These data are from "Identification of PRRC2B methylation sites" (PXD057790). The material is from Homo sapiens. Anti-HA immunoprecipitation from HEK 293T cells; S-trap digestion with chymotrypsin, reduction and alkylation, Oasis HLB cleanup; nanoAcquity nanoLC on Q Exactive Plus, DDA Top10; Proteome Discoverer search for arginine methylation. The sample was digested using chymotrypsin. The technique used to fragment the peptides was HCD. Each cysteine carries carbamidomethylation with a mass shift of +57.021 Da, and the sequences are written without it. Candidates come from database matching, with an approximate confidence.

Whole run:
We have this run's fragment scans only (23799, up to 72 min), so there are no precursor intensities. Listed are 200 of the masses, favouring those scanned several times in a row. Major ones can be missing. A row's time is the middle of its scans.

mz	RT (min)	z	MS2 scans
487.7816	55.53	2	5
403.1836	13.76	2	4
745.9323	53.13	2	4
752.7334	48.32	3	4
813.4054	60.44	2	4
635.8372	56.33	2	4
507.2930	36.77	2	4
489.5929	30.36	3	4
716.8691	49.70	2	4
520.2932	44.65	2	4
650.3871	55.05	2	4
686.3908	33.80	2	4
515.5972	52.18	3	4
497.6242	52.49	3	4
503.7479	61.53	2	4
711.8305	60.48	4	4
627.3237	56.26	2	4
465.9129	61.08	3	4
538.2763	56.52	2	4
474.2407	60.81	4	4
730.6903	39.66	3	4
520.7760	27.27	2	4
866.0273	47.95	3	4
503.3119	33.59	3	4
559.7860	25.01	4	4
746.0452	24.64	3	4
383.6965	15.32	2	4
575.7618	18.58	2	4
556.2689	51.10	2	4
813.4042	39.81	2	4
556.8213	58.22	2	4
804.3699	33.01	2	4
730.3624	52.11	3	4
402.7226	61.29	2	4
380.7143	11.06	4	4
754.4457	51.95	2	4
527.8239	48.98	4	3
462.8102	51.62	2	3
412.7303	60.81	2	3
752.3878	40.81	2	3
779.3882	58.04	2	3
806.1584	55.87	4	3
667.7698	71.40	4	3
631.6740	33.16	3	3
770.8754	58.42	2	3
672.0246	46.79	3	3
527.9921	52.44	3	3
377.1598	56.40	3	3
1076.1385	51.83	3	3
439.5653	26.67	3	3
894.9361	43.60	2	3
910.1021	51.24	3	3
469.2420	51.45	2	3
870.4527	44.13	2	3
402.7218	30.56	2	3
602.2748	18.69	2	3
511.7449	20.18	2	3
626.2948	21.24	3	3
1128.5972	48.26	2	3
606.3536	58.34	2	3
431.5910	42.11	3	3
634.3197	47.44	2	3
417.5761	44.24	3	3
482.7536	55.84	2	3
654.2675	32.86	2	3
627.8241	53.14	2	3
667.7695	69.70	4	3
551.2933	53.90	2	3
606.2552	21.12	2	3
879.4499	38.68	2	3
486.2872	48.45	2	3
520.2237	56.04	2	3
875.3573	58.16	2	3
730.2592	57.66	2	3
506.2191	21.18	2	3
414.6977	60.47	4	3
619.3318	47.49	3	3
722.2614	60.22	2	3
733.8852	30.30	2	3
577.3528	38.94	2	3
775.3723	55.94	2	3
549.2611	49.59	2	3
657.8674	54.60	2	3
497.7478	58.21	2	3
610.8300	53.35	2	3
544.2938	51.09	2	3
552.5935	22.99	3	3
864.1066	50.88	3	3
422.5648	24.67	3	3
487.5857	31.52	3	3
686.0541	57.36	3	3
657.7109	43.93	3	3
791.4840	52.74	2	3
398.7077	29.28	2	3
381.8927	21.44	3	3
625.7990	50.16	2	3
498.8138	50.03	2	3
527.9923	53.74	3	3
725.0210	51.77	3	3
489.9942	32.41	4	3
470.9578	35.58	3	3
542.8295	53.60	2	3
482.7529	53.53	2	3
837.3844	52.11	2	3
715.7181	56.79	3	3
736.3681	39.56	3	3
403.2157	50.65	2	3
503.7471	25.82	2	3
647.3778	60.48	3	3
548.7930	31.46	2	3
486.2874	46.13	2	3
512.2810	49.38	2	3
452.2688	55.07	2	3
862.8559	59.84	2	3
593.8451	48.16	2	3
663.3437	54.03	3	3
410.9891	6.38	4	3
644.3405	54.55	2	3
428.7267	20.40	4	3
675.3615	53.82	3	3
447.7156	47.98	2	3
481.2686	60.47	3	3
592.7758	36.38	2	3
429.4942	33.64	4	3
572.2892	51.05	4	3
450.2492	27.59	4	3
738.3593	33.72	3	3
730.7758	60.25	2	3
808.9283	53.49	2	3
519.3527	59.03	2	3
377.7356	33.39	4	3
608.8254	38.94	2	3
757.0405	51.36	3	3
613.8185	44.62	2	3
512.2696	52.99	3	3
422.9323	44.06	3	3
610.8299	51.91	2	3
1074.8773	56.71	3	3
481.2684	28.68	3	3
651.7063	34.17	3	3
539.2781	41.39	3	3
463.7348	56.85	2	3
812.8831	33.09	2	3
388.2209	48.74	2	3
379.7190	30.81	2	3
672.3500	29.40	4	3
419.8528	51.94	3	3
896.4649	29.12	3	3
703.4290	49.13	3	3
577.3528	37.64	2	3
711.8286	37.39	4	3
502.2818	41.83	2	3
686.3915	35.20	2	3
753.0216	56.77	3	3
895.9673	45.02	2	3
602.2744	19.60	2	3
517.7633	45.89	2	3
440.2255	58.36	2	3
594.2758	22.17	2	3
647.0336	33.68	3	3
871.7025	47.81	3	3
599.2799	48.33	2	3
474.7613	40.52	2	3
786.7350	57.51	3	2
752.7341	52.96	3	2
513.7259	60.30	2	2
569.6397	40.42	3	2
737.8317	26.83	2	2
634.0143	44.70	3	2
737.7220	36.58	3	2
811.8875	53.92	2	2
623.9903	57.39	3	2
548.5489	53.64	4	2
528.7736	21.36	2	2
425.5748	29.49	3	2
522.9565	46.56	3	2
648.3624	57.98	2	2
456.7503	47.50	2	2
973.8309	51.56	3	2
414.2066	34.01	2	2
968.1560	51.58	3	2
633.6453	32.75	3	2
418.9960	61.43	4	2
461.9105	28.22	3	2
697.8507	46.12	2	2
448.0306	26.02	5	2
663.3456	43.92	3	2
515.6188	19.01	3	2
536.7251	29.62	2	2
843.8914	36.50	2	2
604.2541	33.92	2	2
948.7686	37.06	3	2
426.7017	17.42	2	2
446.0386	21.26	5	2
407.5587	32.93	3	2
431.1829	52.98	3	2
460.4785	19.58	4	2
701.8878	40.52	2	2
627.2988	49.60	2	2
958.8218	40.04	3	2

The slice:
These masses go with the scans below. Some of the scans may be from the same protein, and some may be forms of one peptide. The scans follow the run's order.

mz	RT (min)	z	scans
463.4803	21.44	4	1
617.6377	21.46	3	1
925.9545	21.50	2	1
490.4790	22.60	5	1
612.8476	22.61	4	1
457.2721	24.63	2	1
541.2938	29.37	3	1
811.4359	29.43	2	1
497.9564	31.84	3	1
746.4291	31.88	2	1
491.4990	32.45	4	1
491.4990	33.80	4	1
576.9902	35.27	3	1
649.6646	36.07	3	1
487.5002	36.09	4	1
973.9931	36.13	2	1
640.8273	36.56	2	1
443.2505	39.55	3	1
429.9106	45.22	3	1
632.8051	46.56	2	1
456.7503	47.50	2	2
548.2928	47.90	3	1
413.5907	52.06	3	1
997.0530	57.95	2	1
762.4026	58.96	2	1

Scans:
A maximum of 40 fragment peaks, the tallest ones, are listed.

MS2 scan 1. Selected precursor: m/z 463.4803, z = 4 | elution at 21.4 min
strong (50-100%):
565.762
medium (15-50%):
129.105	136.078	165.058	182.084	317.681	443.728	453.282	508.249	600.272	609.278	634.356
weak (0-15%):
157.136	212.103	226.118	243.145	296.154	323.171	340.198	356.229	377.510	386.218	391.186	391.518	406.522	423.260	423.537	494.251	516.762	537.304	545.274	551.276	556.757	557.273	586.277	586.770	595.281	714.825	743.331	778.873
Proposed peptides: {"SRKRNEDEDSPNKLY": "very strong"}
Matched peaks:
ion	m/z
internal-PN	212.103
internal-NK	243.145
b7(3+)	296.154
y5(2+)	317.681
internal-PNK	340.198
internal-NKL	356.229
b9(3+)	377.510
b6(2+)	386.218
b10(3+)	406.522
y3	423.260
b7(2+)	443.728
internal-PNKL	453.282
b8(2+)	508.249
y4	537.304
b9-H2O(2+)	556.757
b9(2+)	565.762
b10-H2O(2+)	600.272
b10(2+)	609.278
y5	634.356
b12(2+)	714.825
b13(2+)	778.873

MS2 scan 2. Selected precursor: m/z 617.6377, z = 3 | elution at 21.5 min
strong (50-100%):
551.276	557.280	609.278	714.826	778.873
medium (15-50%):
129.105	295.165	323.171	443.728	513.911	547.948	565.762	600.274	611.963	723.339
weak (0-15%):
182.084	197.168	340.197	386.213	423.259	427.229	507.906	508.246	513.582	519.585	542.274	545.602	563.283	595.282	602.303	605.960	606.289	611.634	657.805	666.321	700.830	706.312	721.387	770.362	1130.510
Same neutral mass as scan 1, in a different charge state and at about the same time. Recurring here: that scan's b6(2+), b7(2+), b8(2+), b9(2+), b10(2+), b12(2+), b13(2+) and y3.
Proposed peptides: {"SRKRNEDEDSPNKLY": "very strong"}
Matched peaks:
ion	m/z
y2	295.165
internal-PNK	340.197
b6(2+)	386.213
y3	423.259
internal-SPNK	427.229
b7(2+)	443.728
b8(2+)	508.246
b9(2+)	565.762
b10-H2O(2+)	600.274
b10(2+)	609.278
prec-H2O(3+)	611.634
prec-NH3(3+)	611.963
b11(2+)	657.805
b12-NH3(2+)	706.312
b12(2+)	714.826
y6	721.387
b13-NH3(2+)	770.362
b13(2+)	778.873
b9	1130.510

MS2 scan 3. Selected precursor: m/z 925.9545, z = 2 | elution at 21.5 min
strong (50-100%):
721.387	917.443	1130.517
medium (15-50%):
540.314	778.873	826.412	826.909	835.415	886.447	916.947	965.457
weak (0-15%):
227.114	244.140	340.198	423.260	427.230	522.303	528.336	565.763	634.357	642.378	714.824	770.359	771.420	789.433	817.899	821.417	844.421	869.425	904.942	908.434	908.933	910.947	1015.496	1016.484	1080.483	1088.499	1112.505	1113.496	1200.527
Same neutral mass as scan 1, in a different charge state and at about the same time. The peaks in common include that scan's b9(2+), b12(2+), b13(2+), y3 and y5.
Proposed peptides: {"SRKRNEDEDSPNKLY": "very strong"}
Matched peaks:
ion	m/z
b2-NH3	227.114
b2	244.140
internal-PNK	340.198
y3	423.260
internal-SPNK	427.230
b4	528.336
b9(2+)	565.763
y5	634.357
b5	642.378
b12(2+)	714.824
y6	721.387
b13-NH3(2+)	770.359
b6	771.420
b13(2+)	778.873
b14-H2O(2+)	826.412
b14-NH3(2+)	826.909
b14(2+)	835.415
b7-NH3	869.425
b7	886.447
prec-H2O(2+)	916.947
prec-NH3(2+)	917.443
y8	965.457
b8	1015.496
y9	1080.483
b9-H2O	1112.505
b9-NH3	1113.496
b9	1130.517
b10-NH3	1200.527

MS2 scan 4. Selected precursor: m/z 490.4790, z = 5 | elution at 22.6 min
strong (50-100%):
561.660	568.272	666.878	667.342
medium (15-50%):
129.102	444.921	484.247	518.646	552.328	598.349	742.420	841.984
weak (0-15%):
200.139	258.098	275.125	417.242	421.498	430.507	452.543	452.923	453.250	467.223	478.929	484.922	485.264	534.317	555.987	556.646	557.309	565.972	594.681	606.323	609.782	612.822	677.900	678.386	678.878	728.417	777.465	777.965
Proposed peptides: {"AKKGGEKKKGRSAINEVVTREY": "strong"}
Matched peaks:
ion	m/z
b2	200.139
y3	467.223
b15(3+)	518.646
b16(3+)	561.660
y4	568.272
b17(3+)	594.681
y5	667.342
b15(2+)	777.465
b15(2+) iso1	777.965
b16(2+)	841.984

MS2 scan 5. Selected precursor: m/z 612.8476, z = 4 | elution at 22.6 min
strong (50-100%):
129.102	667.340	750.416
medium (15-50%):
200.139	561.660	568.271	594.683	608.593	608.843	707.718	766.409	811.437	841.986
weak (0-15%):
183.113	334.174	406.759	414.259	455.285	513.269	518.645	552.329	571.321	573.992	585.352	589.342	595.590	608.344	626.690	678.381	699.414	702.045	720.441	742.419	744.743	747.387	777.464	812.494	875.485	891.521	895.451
The same neutral mass as scan 4, at another charge and at about the same time. Recurring here: that scan's b2, b15(2+), b15(3+), b16(2+), b16(3+), b17(3+), y4 and y5.
Proposed peptides: {"AKKGGEKKKGRSAINEVVTREY": "very strong"}
Matched peaks:
ion	m/z
b2-NH3	183.113
b2	200.139
y5(2+)	334.174
b8(2+)	414.259
b15(3+)	518.645
b16(3+)	561.660
y4	568.271
b6	571.321
b17(3+)	594.683
prec-H2O(4+)	608.344
prec-NH3(4+)	608.593
prec-NH3(4+) iso1	608.843
y16(3+)	626.690
y5	667.340
b7	699.414
y19(3+)	707.718
b14(2+)	720.441
y13(2+)	747.387
y20(3+)	750.416
y6	766.409
b15(2+)	777.464
y14(2+)	811.437
b16(2+)	841.986
y15(2+)	875.485
b17(2+)	891.521
y7	895.451

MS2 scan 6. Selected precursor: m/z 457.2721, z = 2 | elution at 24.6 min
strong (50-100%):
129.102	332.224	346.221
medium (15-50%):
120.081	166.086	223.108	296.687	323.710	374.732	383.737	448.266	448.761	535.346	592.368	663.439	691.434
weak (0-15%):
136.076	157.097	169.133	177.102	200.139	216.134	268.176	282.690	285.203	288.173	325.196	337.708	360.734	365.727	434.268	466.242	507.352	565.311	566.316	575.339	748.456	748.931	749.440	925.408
Proposed peptides: {"KRIHGVGF": "very strong"}
Matched peaks:
ion	m/z
F immonium	120.081
internal-GV-CO	129.102
internal-GV	157.097
y1	166.086
y2	223.108
b4(2+)	268.176
b2	285.203
b5-NH3(2+)	288.173
b5(2+)	296.687
b6-NH3(2+)	337.708
b6(2+)	346.221
b7-H2O(2+)	365.727
b7(2+)	374.732
prec-H2O(2+)	448.266
prec-NH3(2+)	448.761
a4	507.352
b4	535.346
b5-NH3	575.339
b5	592.368
a6	663.439
b6	691.434
b7	748.456

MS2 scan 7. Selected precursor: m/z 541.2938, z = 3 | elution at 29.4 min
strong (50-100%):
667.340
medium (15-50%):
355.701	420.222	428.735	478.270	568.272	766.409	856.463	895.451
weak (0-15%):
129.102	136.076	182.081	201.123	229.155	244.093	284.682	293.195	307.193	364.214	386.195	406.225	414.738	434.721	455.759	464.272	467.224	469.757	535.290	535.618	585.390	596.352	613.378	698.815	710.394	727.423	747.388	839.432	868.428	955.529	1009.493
Compared with scan 4, the neutral mass is about 826.50 Da lighter. The peaks in common include scan 4's y3, y4 and y5. Shifted by that mass, divided by the ion's charge: that scan's b15(2+) to 364.214 (b7(2+) here), b16(2+) to 428.735 (b8(2+) here).
Proposed peptides: {"KGRSAINEVVTREY": "very strong"}
Matched peaks:
ion	m/z
Y immonium	136.076
y1	182.081
internal-VT	201.123
internal-NE	244.093
b6(2+)	307.193
b7-NH3(2+)	355.701
b7(2+)	364.214
b8-NH3(2+)	420.222
b8(2+)	428.735
y3	467.224
b9-NH3(2+)	469.757
b9(2+)	478.270
prec-H2O(3+)	535.290
prec-NH3(3+)	535.618
y4	568.272
b6-NH3	596.352
b6	613.378
y5	667.340
b7-NH3	710.394
b7	727.423
y13(2+)	747.388
y6	766.409
b8-NH3	839.432
b8	856.463
y7	895.451
b9	955.529
y8	1009.493

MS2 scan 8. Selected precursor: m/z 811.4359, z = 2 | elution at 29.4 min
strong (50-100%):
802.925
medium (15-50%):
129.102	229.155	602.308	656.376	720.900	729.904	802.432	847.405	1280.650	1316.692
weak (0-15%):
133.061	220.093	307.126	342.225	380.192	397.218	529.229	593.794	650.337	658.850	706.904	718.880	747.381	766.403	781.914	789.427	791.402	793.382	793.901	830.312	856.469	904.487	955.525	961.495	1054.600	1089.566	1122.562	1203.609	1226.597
Same neutral mass as scan 7, in a different charge state and at about the same time. Recurring here: scan 7's b8, b9, y6 and y13(2+).
Proposed peptides: {"KGRSAINEVVTREY": "very strong"}
Matched peaks:
ion	m/z
b3	342.225
b12(2+)	656.376
y12(2+)	718.880
b13(2+)	720.900
y13(2+)	747.381
y6	766.403
prec-H2O(2+)	802.432
prec-NH3(2+)	802.925
b8	856.469
b9	955.525
b10	1054.600
y9	1122.562
y11	1280.650

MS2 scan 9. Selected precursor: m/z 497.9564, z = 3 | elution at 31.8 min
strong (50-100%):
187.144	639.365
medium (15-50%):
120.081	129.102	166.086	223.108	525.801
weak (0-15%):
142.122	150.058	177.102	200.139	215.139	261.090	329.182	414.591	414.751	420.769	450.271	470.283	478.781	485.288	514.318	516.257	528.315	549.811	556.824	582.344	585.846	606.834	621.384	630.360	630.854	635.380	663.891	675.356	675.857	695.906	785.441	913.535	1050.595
Relative to scan 6, this peptide measures about 578.32 Da heavier. Shared peaks include scan 6's y1 and y2. Moved by the same mass, divided by the ion's charge: that scan's b5(2+) to 585.846 (b10(2+) here), b6(2+) to 635.380 (b11(2+) here), b7(2+) to 663.891 (b12(2+) here).
Proposed peptides: {"TINIHKRIHGVGF": "very strong"}
Matched peaks:
ion	m/z
F immonium	120.081
y1	166.086
a2	187.144
b2	215.139
y2	223.108
b3	329.182
y5	516.257
y9(2+)	525.801
y10(2+)	582.344
b10(2+)	585.846
y11-NH3(2+)	630.854
b11(2+)	635.380
y11(2+)	639.365
b12(2+)	663.891
y12(2+)	695.906
y7	785.441
y8	913.535
y9	1050.595

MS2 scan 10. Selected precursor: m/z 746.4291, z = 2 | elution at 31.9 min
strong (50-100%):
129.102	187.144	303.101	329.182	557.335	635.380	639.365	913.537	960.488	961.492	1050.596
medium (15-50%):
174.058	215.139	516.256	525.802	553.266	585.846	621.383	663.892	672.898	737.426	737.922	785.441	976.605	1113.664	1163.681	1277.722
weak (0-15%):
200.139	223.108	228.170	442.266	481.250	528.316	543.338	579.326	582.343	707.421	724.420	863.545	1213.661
Same neutral mass as scan 9, in a different charge state and at about the same time. The peaks in common include scan 9's y2, y5, y7, y8, y9, y9(2+), y10(2+) and y11(2+).
Proposed peptides: {"TINIHKRIHGVGF": "very strong"}
Matched peaks:
ion	m/z
a2	187.144
b2	215.139
y2	223.108
b3	329.182
b4	442.266
y5	516.256
y9(2+)	525.802
b9(2+)	557.335
b5	579.326
y10(2+)	582.343
b10(2+)	585.846
b11(2+)	635.380
y11(2+)	639.365
b12(2+)	663.892
b6	707.421
prec-H2O(2+)	737.426
prec-NH3(2+)	737.922
y7	785.441
y8	913.537
b8	976.605
y9	1050.596
b9	1113.664
y10	1163.681
y11	1277.722

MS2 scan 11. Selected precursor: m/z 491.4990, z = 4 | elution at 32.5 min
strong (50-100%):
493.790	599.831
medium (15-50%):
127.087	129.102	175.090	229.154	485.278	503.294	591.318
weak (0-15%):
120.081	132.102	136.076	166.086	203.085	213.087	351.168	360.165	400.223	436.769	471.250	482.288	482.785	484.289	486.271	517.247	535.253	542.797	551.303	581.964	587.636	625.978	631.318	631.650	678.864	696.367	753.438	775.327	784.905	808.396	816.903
Proposed peptides: {"AMKEM[+15.9949]GTPDVRIDTRLN": "very strong"}
Matched peaks:
ion	m/z
a2	175.090
b2	203.085
internal-PD	213.087
y10(3+)	400.223
internal-DVRI	484.289
y4-H2O	485.278
y4-NH3	486.271
y8(2+)	493.790
y4	503.294
y9(2+)	551.303
y15(3+)	587.636
y10-NH3(2+)	591.318
y10(2+)	599.831
y16(3+)	631.318
y16(3+) iso1	631.650
y12(2+)	678.864
internal-PDVRID	696.367
y14-CH4SO(2+)	784.905
y14-NH3(2+)	808.396
y14(2+)	816.903

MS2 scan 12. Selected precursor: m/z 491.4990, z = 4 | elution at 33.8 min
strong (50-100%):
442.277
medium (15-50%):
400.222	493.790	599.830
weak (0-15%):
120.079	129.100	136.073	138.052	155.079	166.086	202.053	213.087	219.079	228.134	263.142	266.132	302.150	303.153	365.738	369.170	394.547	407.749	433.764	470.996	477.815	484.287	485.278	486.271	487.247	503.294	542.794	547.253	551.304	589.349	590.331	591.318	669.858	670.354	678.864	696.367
Same precursor as scan 11. A modification may sit on another residue here, which would move the fragments between the two sites. Shared peaks include scan 11's y4, y8(2+), y9(2+), y10(2+), y10(3+) and y12(2+).
Proposed peptides: {"AM[+15.9949]KEMGTPDVRIDTRLN": "strong"}
Matched peaks:
ion	m/z
internal-PD	213.087
b2	219.079
y2-H2O	228.134
y10(3+)	400.222
internal-DVRI	484.287
y4-H2O	485.278
y4-NH3	486.271
prec-NH3(4+)	487.247
y8(2+)	493.790
y4	503.294
y9-NH3(2+)	542.794
y9(2+)	551.304
y10-NH3(2+)	591.318
y10(2+)	599.830
y12-H2O(2+)	669.858
y12-NH3(2+)	670.354
y12(2+)	678.864
internal-PDVRID	696.367

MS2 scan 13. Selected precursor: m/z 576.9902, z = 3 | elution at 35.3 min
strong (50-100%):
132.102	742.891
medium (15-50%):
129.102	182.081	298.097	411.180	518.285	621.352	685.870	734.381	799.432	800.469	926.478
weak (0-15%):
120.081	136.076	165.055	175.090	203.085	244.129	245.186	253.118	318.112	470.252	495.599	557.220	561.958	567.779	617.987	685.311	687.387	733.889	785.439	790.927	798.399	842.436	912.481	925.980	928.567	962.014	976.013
Proposed peptides: {"MADKKILKPTDENLL": "very strong"}
Matched peaks:
ion	m/z
y1	132.102
a2	175.090
b2	203.085
internal-DK	244.129
y2	245.186
b3	318.112
internal-PTDEN	557.220
b11(2+)	621.352
b12(2+)	685.870
b6	687.387
b13-H2O(2+)	733.889
b13-NH3(2+)	734.381
b13(2+)	742.891
b14-NH3(2+)	790.927
b14(2+)	799.432
b7	800.469
b8	928.567

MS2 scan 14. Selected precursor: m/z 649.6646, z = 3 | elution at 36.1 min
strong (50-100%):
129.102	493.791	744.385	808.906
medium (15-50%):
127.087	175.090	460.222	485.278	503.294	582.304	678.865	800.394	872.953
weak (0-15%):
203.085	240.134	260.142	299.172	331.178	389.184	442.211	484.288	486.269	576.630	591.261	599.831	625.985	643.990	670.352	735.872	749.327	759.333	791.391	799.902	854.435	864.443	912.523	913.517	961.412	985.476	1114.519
Relative to scan 11, the neutral mass is about 15.99 Da lighter. The peaks in common include that scan's b2, y4, y8(2+), y10(2+) and y12(2+). Shifted by that mass, divided by the ion's charge: scan 11's y14(2+) to 808.906, y15(3+) to 582.304, y16(3+) to 625.985.
Proposed peptides: {"AMKEMGTPDVRIDTRLN": "strong"}
Matched peaks:
ion	m/z
a2	175.090
b2	203.085
internal-MK	260.142
b3	331.178
internal-MKE	389.184
b4-H2O	442.211
b4	460.222
internal-DVRI	484.288
y4-H2O	485.278
y4-NH3	486.269
y8(2+)	493.791
y4	503.294
y15(3+)	582.304
b5	591.261
y10(2+)	599.831
y16(3+)	625.985
prec-NH3(3+)	643.990
y12-NH3(2+)	670.352
y12(2+)	678.865
y13-NH3(2+)	735.872
y13(2+)	744.385
b7	749.327
y14-H2O(2+)	799.902
y14-NH3(2+)	800.394
y14(2+)	808.906
y15-NH3(2+)	864.443
y15(2+)	872.953
b9	961.412

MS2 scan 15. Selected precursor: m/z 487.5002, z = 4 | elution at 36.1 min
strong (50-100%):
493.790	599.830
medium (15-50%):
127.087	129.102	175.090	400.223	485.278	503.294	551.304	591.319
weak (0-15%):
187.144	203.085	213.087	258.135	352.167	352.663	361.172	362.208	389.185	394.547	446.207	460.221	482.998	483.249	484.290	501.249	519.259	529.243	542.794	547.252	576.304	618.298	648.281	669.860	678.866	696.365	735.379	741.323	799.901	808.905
The same neutral mass as scan 14, at another charge and at about the same time. Recurring here: scan 14's b2, b4, y4, y8(2+), y10(2+), y12(2+) and y14(2+).
Proposed peptides: {"AMKEMGTPDVRIDTRLN": "very strong"}
Matched peaks:
ion	m/z
a2	175.090
b2	203.085
internal-PD	213.087
internal-MKE	389.185
y10(3+)	400.223
internal-KEMG	446.207
b4	460.221
prec-H2O(4+)	482.998
prec-H2O(4+) iso1	483.249
internal-DVRI	484.290
y4-H2O	485.278
y8(2+)	493.790
y4	503.294
y9-NH3(2+)	542.794
y9(2+)	551.304
y10-NH3(2+)	591.319
y10(2+)	599.830
b6	648.281
y12-H2O(2+)	669.860
y12(2+)	678.866
internal-PDVRID	696.365
y13-H2O(2+)	735.379
y14-H2O(2+)	799.901
y14(2+)	808.905

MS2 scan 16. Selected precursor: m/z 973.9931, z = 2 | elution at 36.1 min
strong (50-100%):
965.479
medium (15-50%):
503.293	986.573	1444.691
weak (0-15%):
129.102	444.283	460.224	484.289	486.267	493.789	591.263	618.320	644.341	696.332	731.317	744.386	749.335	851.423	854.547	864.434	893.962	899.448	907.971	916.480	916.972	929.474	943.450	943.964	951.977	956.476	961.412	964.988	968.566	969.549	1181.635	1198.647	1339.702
The same neutral mass as scan 15, in a different charge state and at about the same time. The peaks in common include that scan's b4, y4 and y8(2+).
Proposed peptides: {"AMKEMGTPDVRIDTRLN": "very strong"}
Matched peaks:
ion	m/z
b4	460.224
internal-DVRI	484.289
y4-NH3	486.267
y8(2+)	493.789
y4	503.293
b5	591.263
y5	618.320
b7-H2O	731.317
y13(2+)	744.386
b7	749.335
b15(2+)	851.423
y15-NH3(2+)	864.434
b16-NH3(2+)	899.448
b16(2+)	907.971
y16-H2O(2+)	929.474
b9	961.412
prec-H2O(2+)	964.988
prec-NH3(2+)	965.479
y8-H2O	968.566
y8-NH3	969.549
y8	986.573
y10-NH3	1181.635
y10	1198.647
y12-NH3	1339.702
b13	1444.691

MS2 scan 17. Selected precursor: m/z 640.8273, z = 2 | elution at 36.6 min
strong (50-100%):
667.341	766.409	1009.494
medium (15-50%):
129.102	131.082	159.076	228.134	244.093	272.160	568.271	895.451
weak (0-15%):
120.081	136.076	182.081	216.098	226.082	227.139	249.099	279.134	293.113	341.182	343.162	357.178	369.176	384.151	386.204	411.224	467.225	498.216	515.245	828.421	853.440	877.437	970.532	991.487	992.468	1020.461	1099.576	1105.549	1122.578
Against scan 8, this peptide measures about 341.22 Da lighter. Shared peaks include scan 8's y6 and y9. Shifted by that mass: scan 8's b8 to 515.245 (b5 here).
Proposed peptides: {"SAINEVVTREY": "very strong"}
Matched peaks:
ion	m/z
a2	131.082
Y immonium	136.076
b2	159.076
y1	182.081
internal-NE-CO	216.098
internal-NE-H2O	226.082
internal-IN	228.134
internal-NE	244.093
b3	272.160
y2-H2O	293.113
internal-NEV	343.162
internal-INE	357.178
b4-NH3	369.176
b4	386.204
y3	467.225
b5-NH3	498.216
b5	515.245
y4	568.271
y5	667.341
y6	766.409
y7-H2O	877.437
y7	895.451
b9	970.532
y8-H2O	991.487
y8-NH3	992.468
y8	1009.494
b10	1099.576
y9-NH3	1105.549
y9	1122.578

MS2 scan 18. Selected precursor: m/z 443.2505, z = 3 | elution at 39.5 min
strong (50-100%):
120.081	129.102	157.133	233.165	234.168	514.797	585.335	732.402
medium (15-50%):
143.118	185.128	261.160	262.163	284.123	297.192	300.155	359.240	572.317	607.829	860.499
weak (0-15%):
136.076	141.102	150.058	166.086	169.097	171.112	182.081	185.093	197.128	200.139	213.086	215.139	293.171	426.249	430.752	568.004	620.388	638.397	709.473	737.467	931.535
Proposed peptides: {"LADPAKFPEARL": "very strong"}
Matched peaks:
ion	m/z
F immonium	120.081
internal-PA-CO	141.102
a2	157.133
internal-PA	169.097
internal-DP-CO	185.093
b2	185.128
internal-AK	200.139
internal-DP	213.086
internal-ADP	284.123
y5(2+)	293.171
internal-PAK	297.192
b3	300.155
y3	359.240
y7(2+)	430.752
y9(2+)	514.797
y5	585.335
y11(2+)	607.829
y6	732.402
y7	860.499
y8	931.535

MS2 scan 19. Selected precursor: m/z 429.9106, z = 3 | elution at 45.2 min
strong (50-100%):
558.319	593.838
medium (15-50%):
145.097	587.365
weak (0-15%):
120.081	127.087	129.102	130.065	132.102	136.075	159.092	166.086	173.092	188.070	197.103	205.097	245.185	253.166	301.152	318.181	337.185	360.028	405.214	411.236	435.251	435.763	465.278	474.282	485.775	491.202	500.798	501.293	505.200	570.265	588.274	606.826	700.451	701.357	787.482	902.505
Proposed peptides: {"TAGRDSIIRIW": "very strong"}
Matched peaks:
ion	m/z
a2	145.097
W immonium	159.092
b2	173.092
y1	205.097
y2	318.181
y3	474.282
b9(2+)	485.775
y9(2+)	558.319
b6-H2O	570.265
y4	587.365
b6	588.274
y10(2+)	593.838
y5	700.451
b7	701.357
y6	787.482
y7	902.505

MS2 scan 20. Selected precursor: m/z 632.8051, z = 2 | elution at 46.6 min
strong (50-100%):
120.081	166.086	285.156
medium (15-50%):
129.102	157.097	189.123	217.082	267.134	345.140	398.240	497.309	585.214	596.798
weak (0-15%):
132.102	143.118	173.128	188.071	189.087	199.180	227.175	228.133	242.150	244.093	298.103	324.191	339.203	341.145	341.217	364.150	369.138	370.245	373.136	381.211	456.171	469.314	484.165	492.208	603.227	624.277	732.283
Proposed peptides: {"GVQLVEEGADTF": "very strong"}
Matched peaks:
ion	m/z
F immonium	120.081
a2	129.102
b2	157.097
y1	166.086
internal-DT-CO	189.087
internal-DT	217.082
internal-VQ	228.133
internal-QL	242.150
internal-GAD	244.093
y2	267.134
b3	285.156
internal-VQL	341.217
internal-GADT	345.140
y3-H2O	364.150
a4	370.245
internal-EGAD	373.136
b4-NH3	381.211
b4	398.240
a5	469.314
y5-H2O	492.208
b5	497.309

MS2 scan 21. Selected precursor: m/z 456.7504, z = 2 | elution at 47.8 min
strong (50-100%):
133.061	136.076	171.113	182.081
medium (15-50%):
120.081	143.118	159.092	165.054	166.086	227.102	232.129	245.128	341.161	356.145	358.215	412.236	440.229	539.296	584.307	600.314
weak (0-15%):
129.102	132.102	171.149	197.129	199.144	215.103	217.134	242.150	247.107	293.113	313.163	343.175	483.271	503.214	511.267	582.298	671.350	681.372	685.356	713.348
Proposed peptides: {"GLAPGWVVN": "very strong"}
Matched peaks:
ion	m/z
y1	133.061
a2	143.118
W immonium	159.092
b2	171.113
y2-NH3	215.103
y2	232.129
b3	242.150
internal-PGW	341.161
internal-GWV	343.175
internal-PGWV	440.229
internal-PGWVV	539.296
b6	582.298
y6	671.350
b7	681.372

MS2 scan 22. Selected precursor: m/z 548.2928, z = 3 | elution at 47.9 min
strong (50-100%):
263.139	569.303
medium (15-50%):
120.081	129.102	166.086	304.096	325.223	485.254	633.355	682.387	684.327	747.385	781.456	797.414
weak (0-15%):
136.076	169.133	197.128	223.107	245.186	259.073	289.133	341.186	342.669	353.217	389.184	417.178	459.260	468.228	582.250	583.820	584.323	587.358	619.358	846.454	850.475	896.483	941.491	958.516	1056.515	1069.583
Proposed peptides: {"DPRSLDIVCKPVPF": "very strong"}
Matched peaks:
ion	m/z
F immonium	120.081
y1	166.086
internal-PV-CO	169.133
internal-PV	197.128
y2	263.139
internal-CK	289.133
internal-KPV	325.223
b6(2+)	342.669
y4	459.260
internal-VCKP	485.254
b5	569.303
y5	587.358
internal-PRSLDI	682.387
b6	684.327
y6	747.385
b7	797.414
y7	846.454
b8	896.483
b9	1056.515

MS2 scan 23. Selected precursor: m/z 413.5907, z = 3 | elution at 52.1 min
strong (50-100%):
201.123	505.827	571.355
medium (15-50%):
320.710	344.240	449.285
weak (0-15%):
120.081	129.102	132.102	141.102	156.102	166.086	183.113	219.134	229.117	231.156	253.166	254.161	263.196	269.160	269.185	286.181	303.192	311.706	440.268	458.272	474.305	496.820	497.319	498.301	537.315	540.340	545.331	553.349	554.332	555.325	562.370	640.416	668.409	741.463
Proposed peptides: {"DLLRGLPRVSL": "very strong"}
Matched peaks:
ion	m/z
y1	132.102
a2	201.123
y2	219.134
b2	229.117
internal-PR	254.161
b5-H2O(2+)	269.160
y5(2+)	286.181
y8(2+)	449.285
y4	474.305
y9-H2O(2+)	496.820
y9-NH3(2+)	497.319
b4	498.301
y9(2+)	505.827
b5-H2O	537.315
b10-H2O(2+)	545.331
y5-H2O	553.349
b10(2+)	554.332
b5	555.325
y10(2+)	562.370
y5	571.355
a6	640.416
b6	668.409
y7	741.463

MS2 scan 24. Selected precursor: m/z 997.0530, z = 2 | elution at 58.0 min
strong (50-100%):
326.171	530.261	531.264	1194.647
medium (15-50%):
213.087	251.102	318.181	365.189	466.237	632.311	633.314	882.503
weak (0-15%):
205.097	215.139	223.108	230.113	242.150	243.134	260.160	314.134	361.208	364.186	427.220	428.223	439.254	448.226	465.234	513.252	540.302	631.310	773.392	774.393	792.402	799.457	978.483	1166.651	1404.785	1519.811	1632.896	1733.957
Proposed peptides: {"LIDLGRVDPSQPIDLTQL": "strong"}
Matched peaks:
ion	m/z
y2-H2O	242.150
y2-NH3	243.134
y2	260.160
internal-PID	326.171
y3	361.208
internal-GRVD	428.223
internal-PIDL	439.254
internal-PIDLT	540.302
y7	799.457
b8	882.503
a11	1166.651
b11	1194.647
b13	1404.785
b14	1519.811
b15	1632.896
b16	1733.957

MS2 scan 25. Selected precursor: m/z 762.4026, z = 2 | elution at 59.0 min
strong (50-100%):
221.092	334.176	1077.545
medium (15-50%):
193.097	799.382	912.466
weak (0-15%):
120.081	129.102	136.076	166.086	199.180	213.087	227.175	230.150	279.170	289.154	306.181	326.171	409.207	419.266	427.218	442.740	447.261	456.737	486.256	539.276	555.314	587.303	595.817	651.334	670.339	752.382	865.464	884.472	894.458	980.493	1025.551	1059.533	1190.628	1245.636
Proposed peptides: {"GYILPDITKDELF": "very strong"}
Matched peaks:
ion	m/z
F immonium	120.081
Y immonium	136.076
y1	166.086
a2	193.097
internal-IL-CO	199.180
internal-PD	213.087
b2	221.092
internal-IL	227.175
internal-TK	230.150
y2	279.170
a3	306.181
internal-LPD	326.171
b3	334.176
a4	419.266
internal-PDIT	427.218
b4	447.261
internal-KDEL	486.256
y9(2+)	539.276
internal-PDITK	555.314
y10-NH3(2+)	587.303
y10(2+)	595.817
y5	651.334
internal-PDITKD	670.339
y6	752.382
y7	865.464
y8	980.493
y9-H2O	1059.533
y9	1077.545
y10	1190.628
b11	1245.636

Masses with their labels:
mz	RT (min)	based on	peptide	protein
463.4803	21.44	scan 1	SRKRNEDEDSPNKLY	RPL31
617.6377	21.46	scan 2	SRKRNEDEDSPNKLY	RPL31
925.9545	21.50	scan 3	SRKRNEDEDSPNKLY	RPL31
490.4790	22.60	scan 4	AKKGGEKKKGRSAINEVVTREY	RPL31
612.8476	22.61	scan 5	AKKGGEKKKGRSAINEVVTREY	RPL31
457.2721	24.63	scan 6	KRIHGVGF	RPL31
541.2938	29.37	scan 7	KGRSAINEVVTREY	RPL31
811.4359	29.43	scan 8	KGRSAINEVVTREY	RPL31
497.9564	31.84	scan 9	TINIHKRIHGVGF	RPL31
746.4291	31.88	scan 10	TINIHKRIHGVGF	RPL31
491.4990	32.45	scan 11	AMKEM[+15.9949]GTPDVRIDTRLN	RPL31
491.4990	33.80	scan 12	AM[+15.9949]KEMGTPDVRIDTRLN	RPL31
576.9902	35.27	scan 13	MADKKILKPTDENLL	MRPL15
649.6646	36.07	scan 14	AMKEMGTPDVRIDTRLN	RPL31
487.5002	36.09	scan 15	AMKEMGTPDVRIDTRLN	RPL31
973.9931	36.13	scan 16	AMKEMGTPDVRIDTRLN	RPL31
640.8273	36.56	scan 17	SAINEVVTREY	RPL31
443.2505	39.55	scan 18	LADPAKFPEARL	MRPL15
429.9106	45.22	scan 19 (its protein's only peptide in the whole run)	TAGRDSIIRIW	WDR48 (rests on one peptide)
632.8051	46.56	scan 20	GVQLVEEGADTF	MRPL15
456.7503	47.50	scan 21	GLAPGWVVN	MRPL15
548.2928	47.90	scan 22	DPRSLDIVCKPVPF	MRPL15
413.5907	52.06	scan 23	DLLRGLPRVSL	MRPL15
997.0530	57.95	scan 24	LIDLGRVDPSQPIDLTQL	MRPL15
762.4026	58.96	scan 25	GYILPDITKDELF	MRPL15

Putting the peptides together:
- Scans 1, 2, 3, 4, 5, 6, 7, 8, 9, 10, 11, 12, 14, 15, 16 and 17: 7 peptides of Large ribosomal subunit protein eL31 (RPL31, P62899). These scans cover residues 4-38, 53-69 and 89-103 of its 125 residues.
- Scans 13, 18, 20, 21, 22, 23, 24 and 25: 8 peptides of Large ribosomal subunit protein uL15m (MRPL15, Q9P015). These scans cover residues 14-24, 104-121, 137-148, 180-193, 223-234, 241-253 and 268-291 of its 296 residues.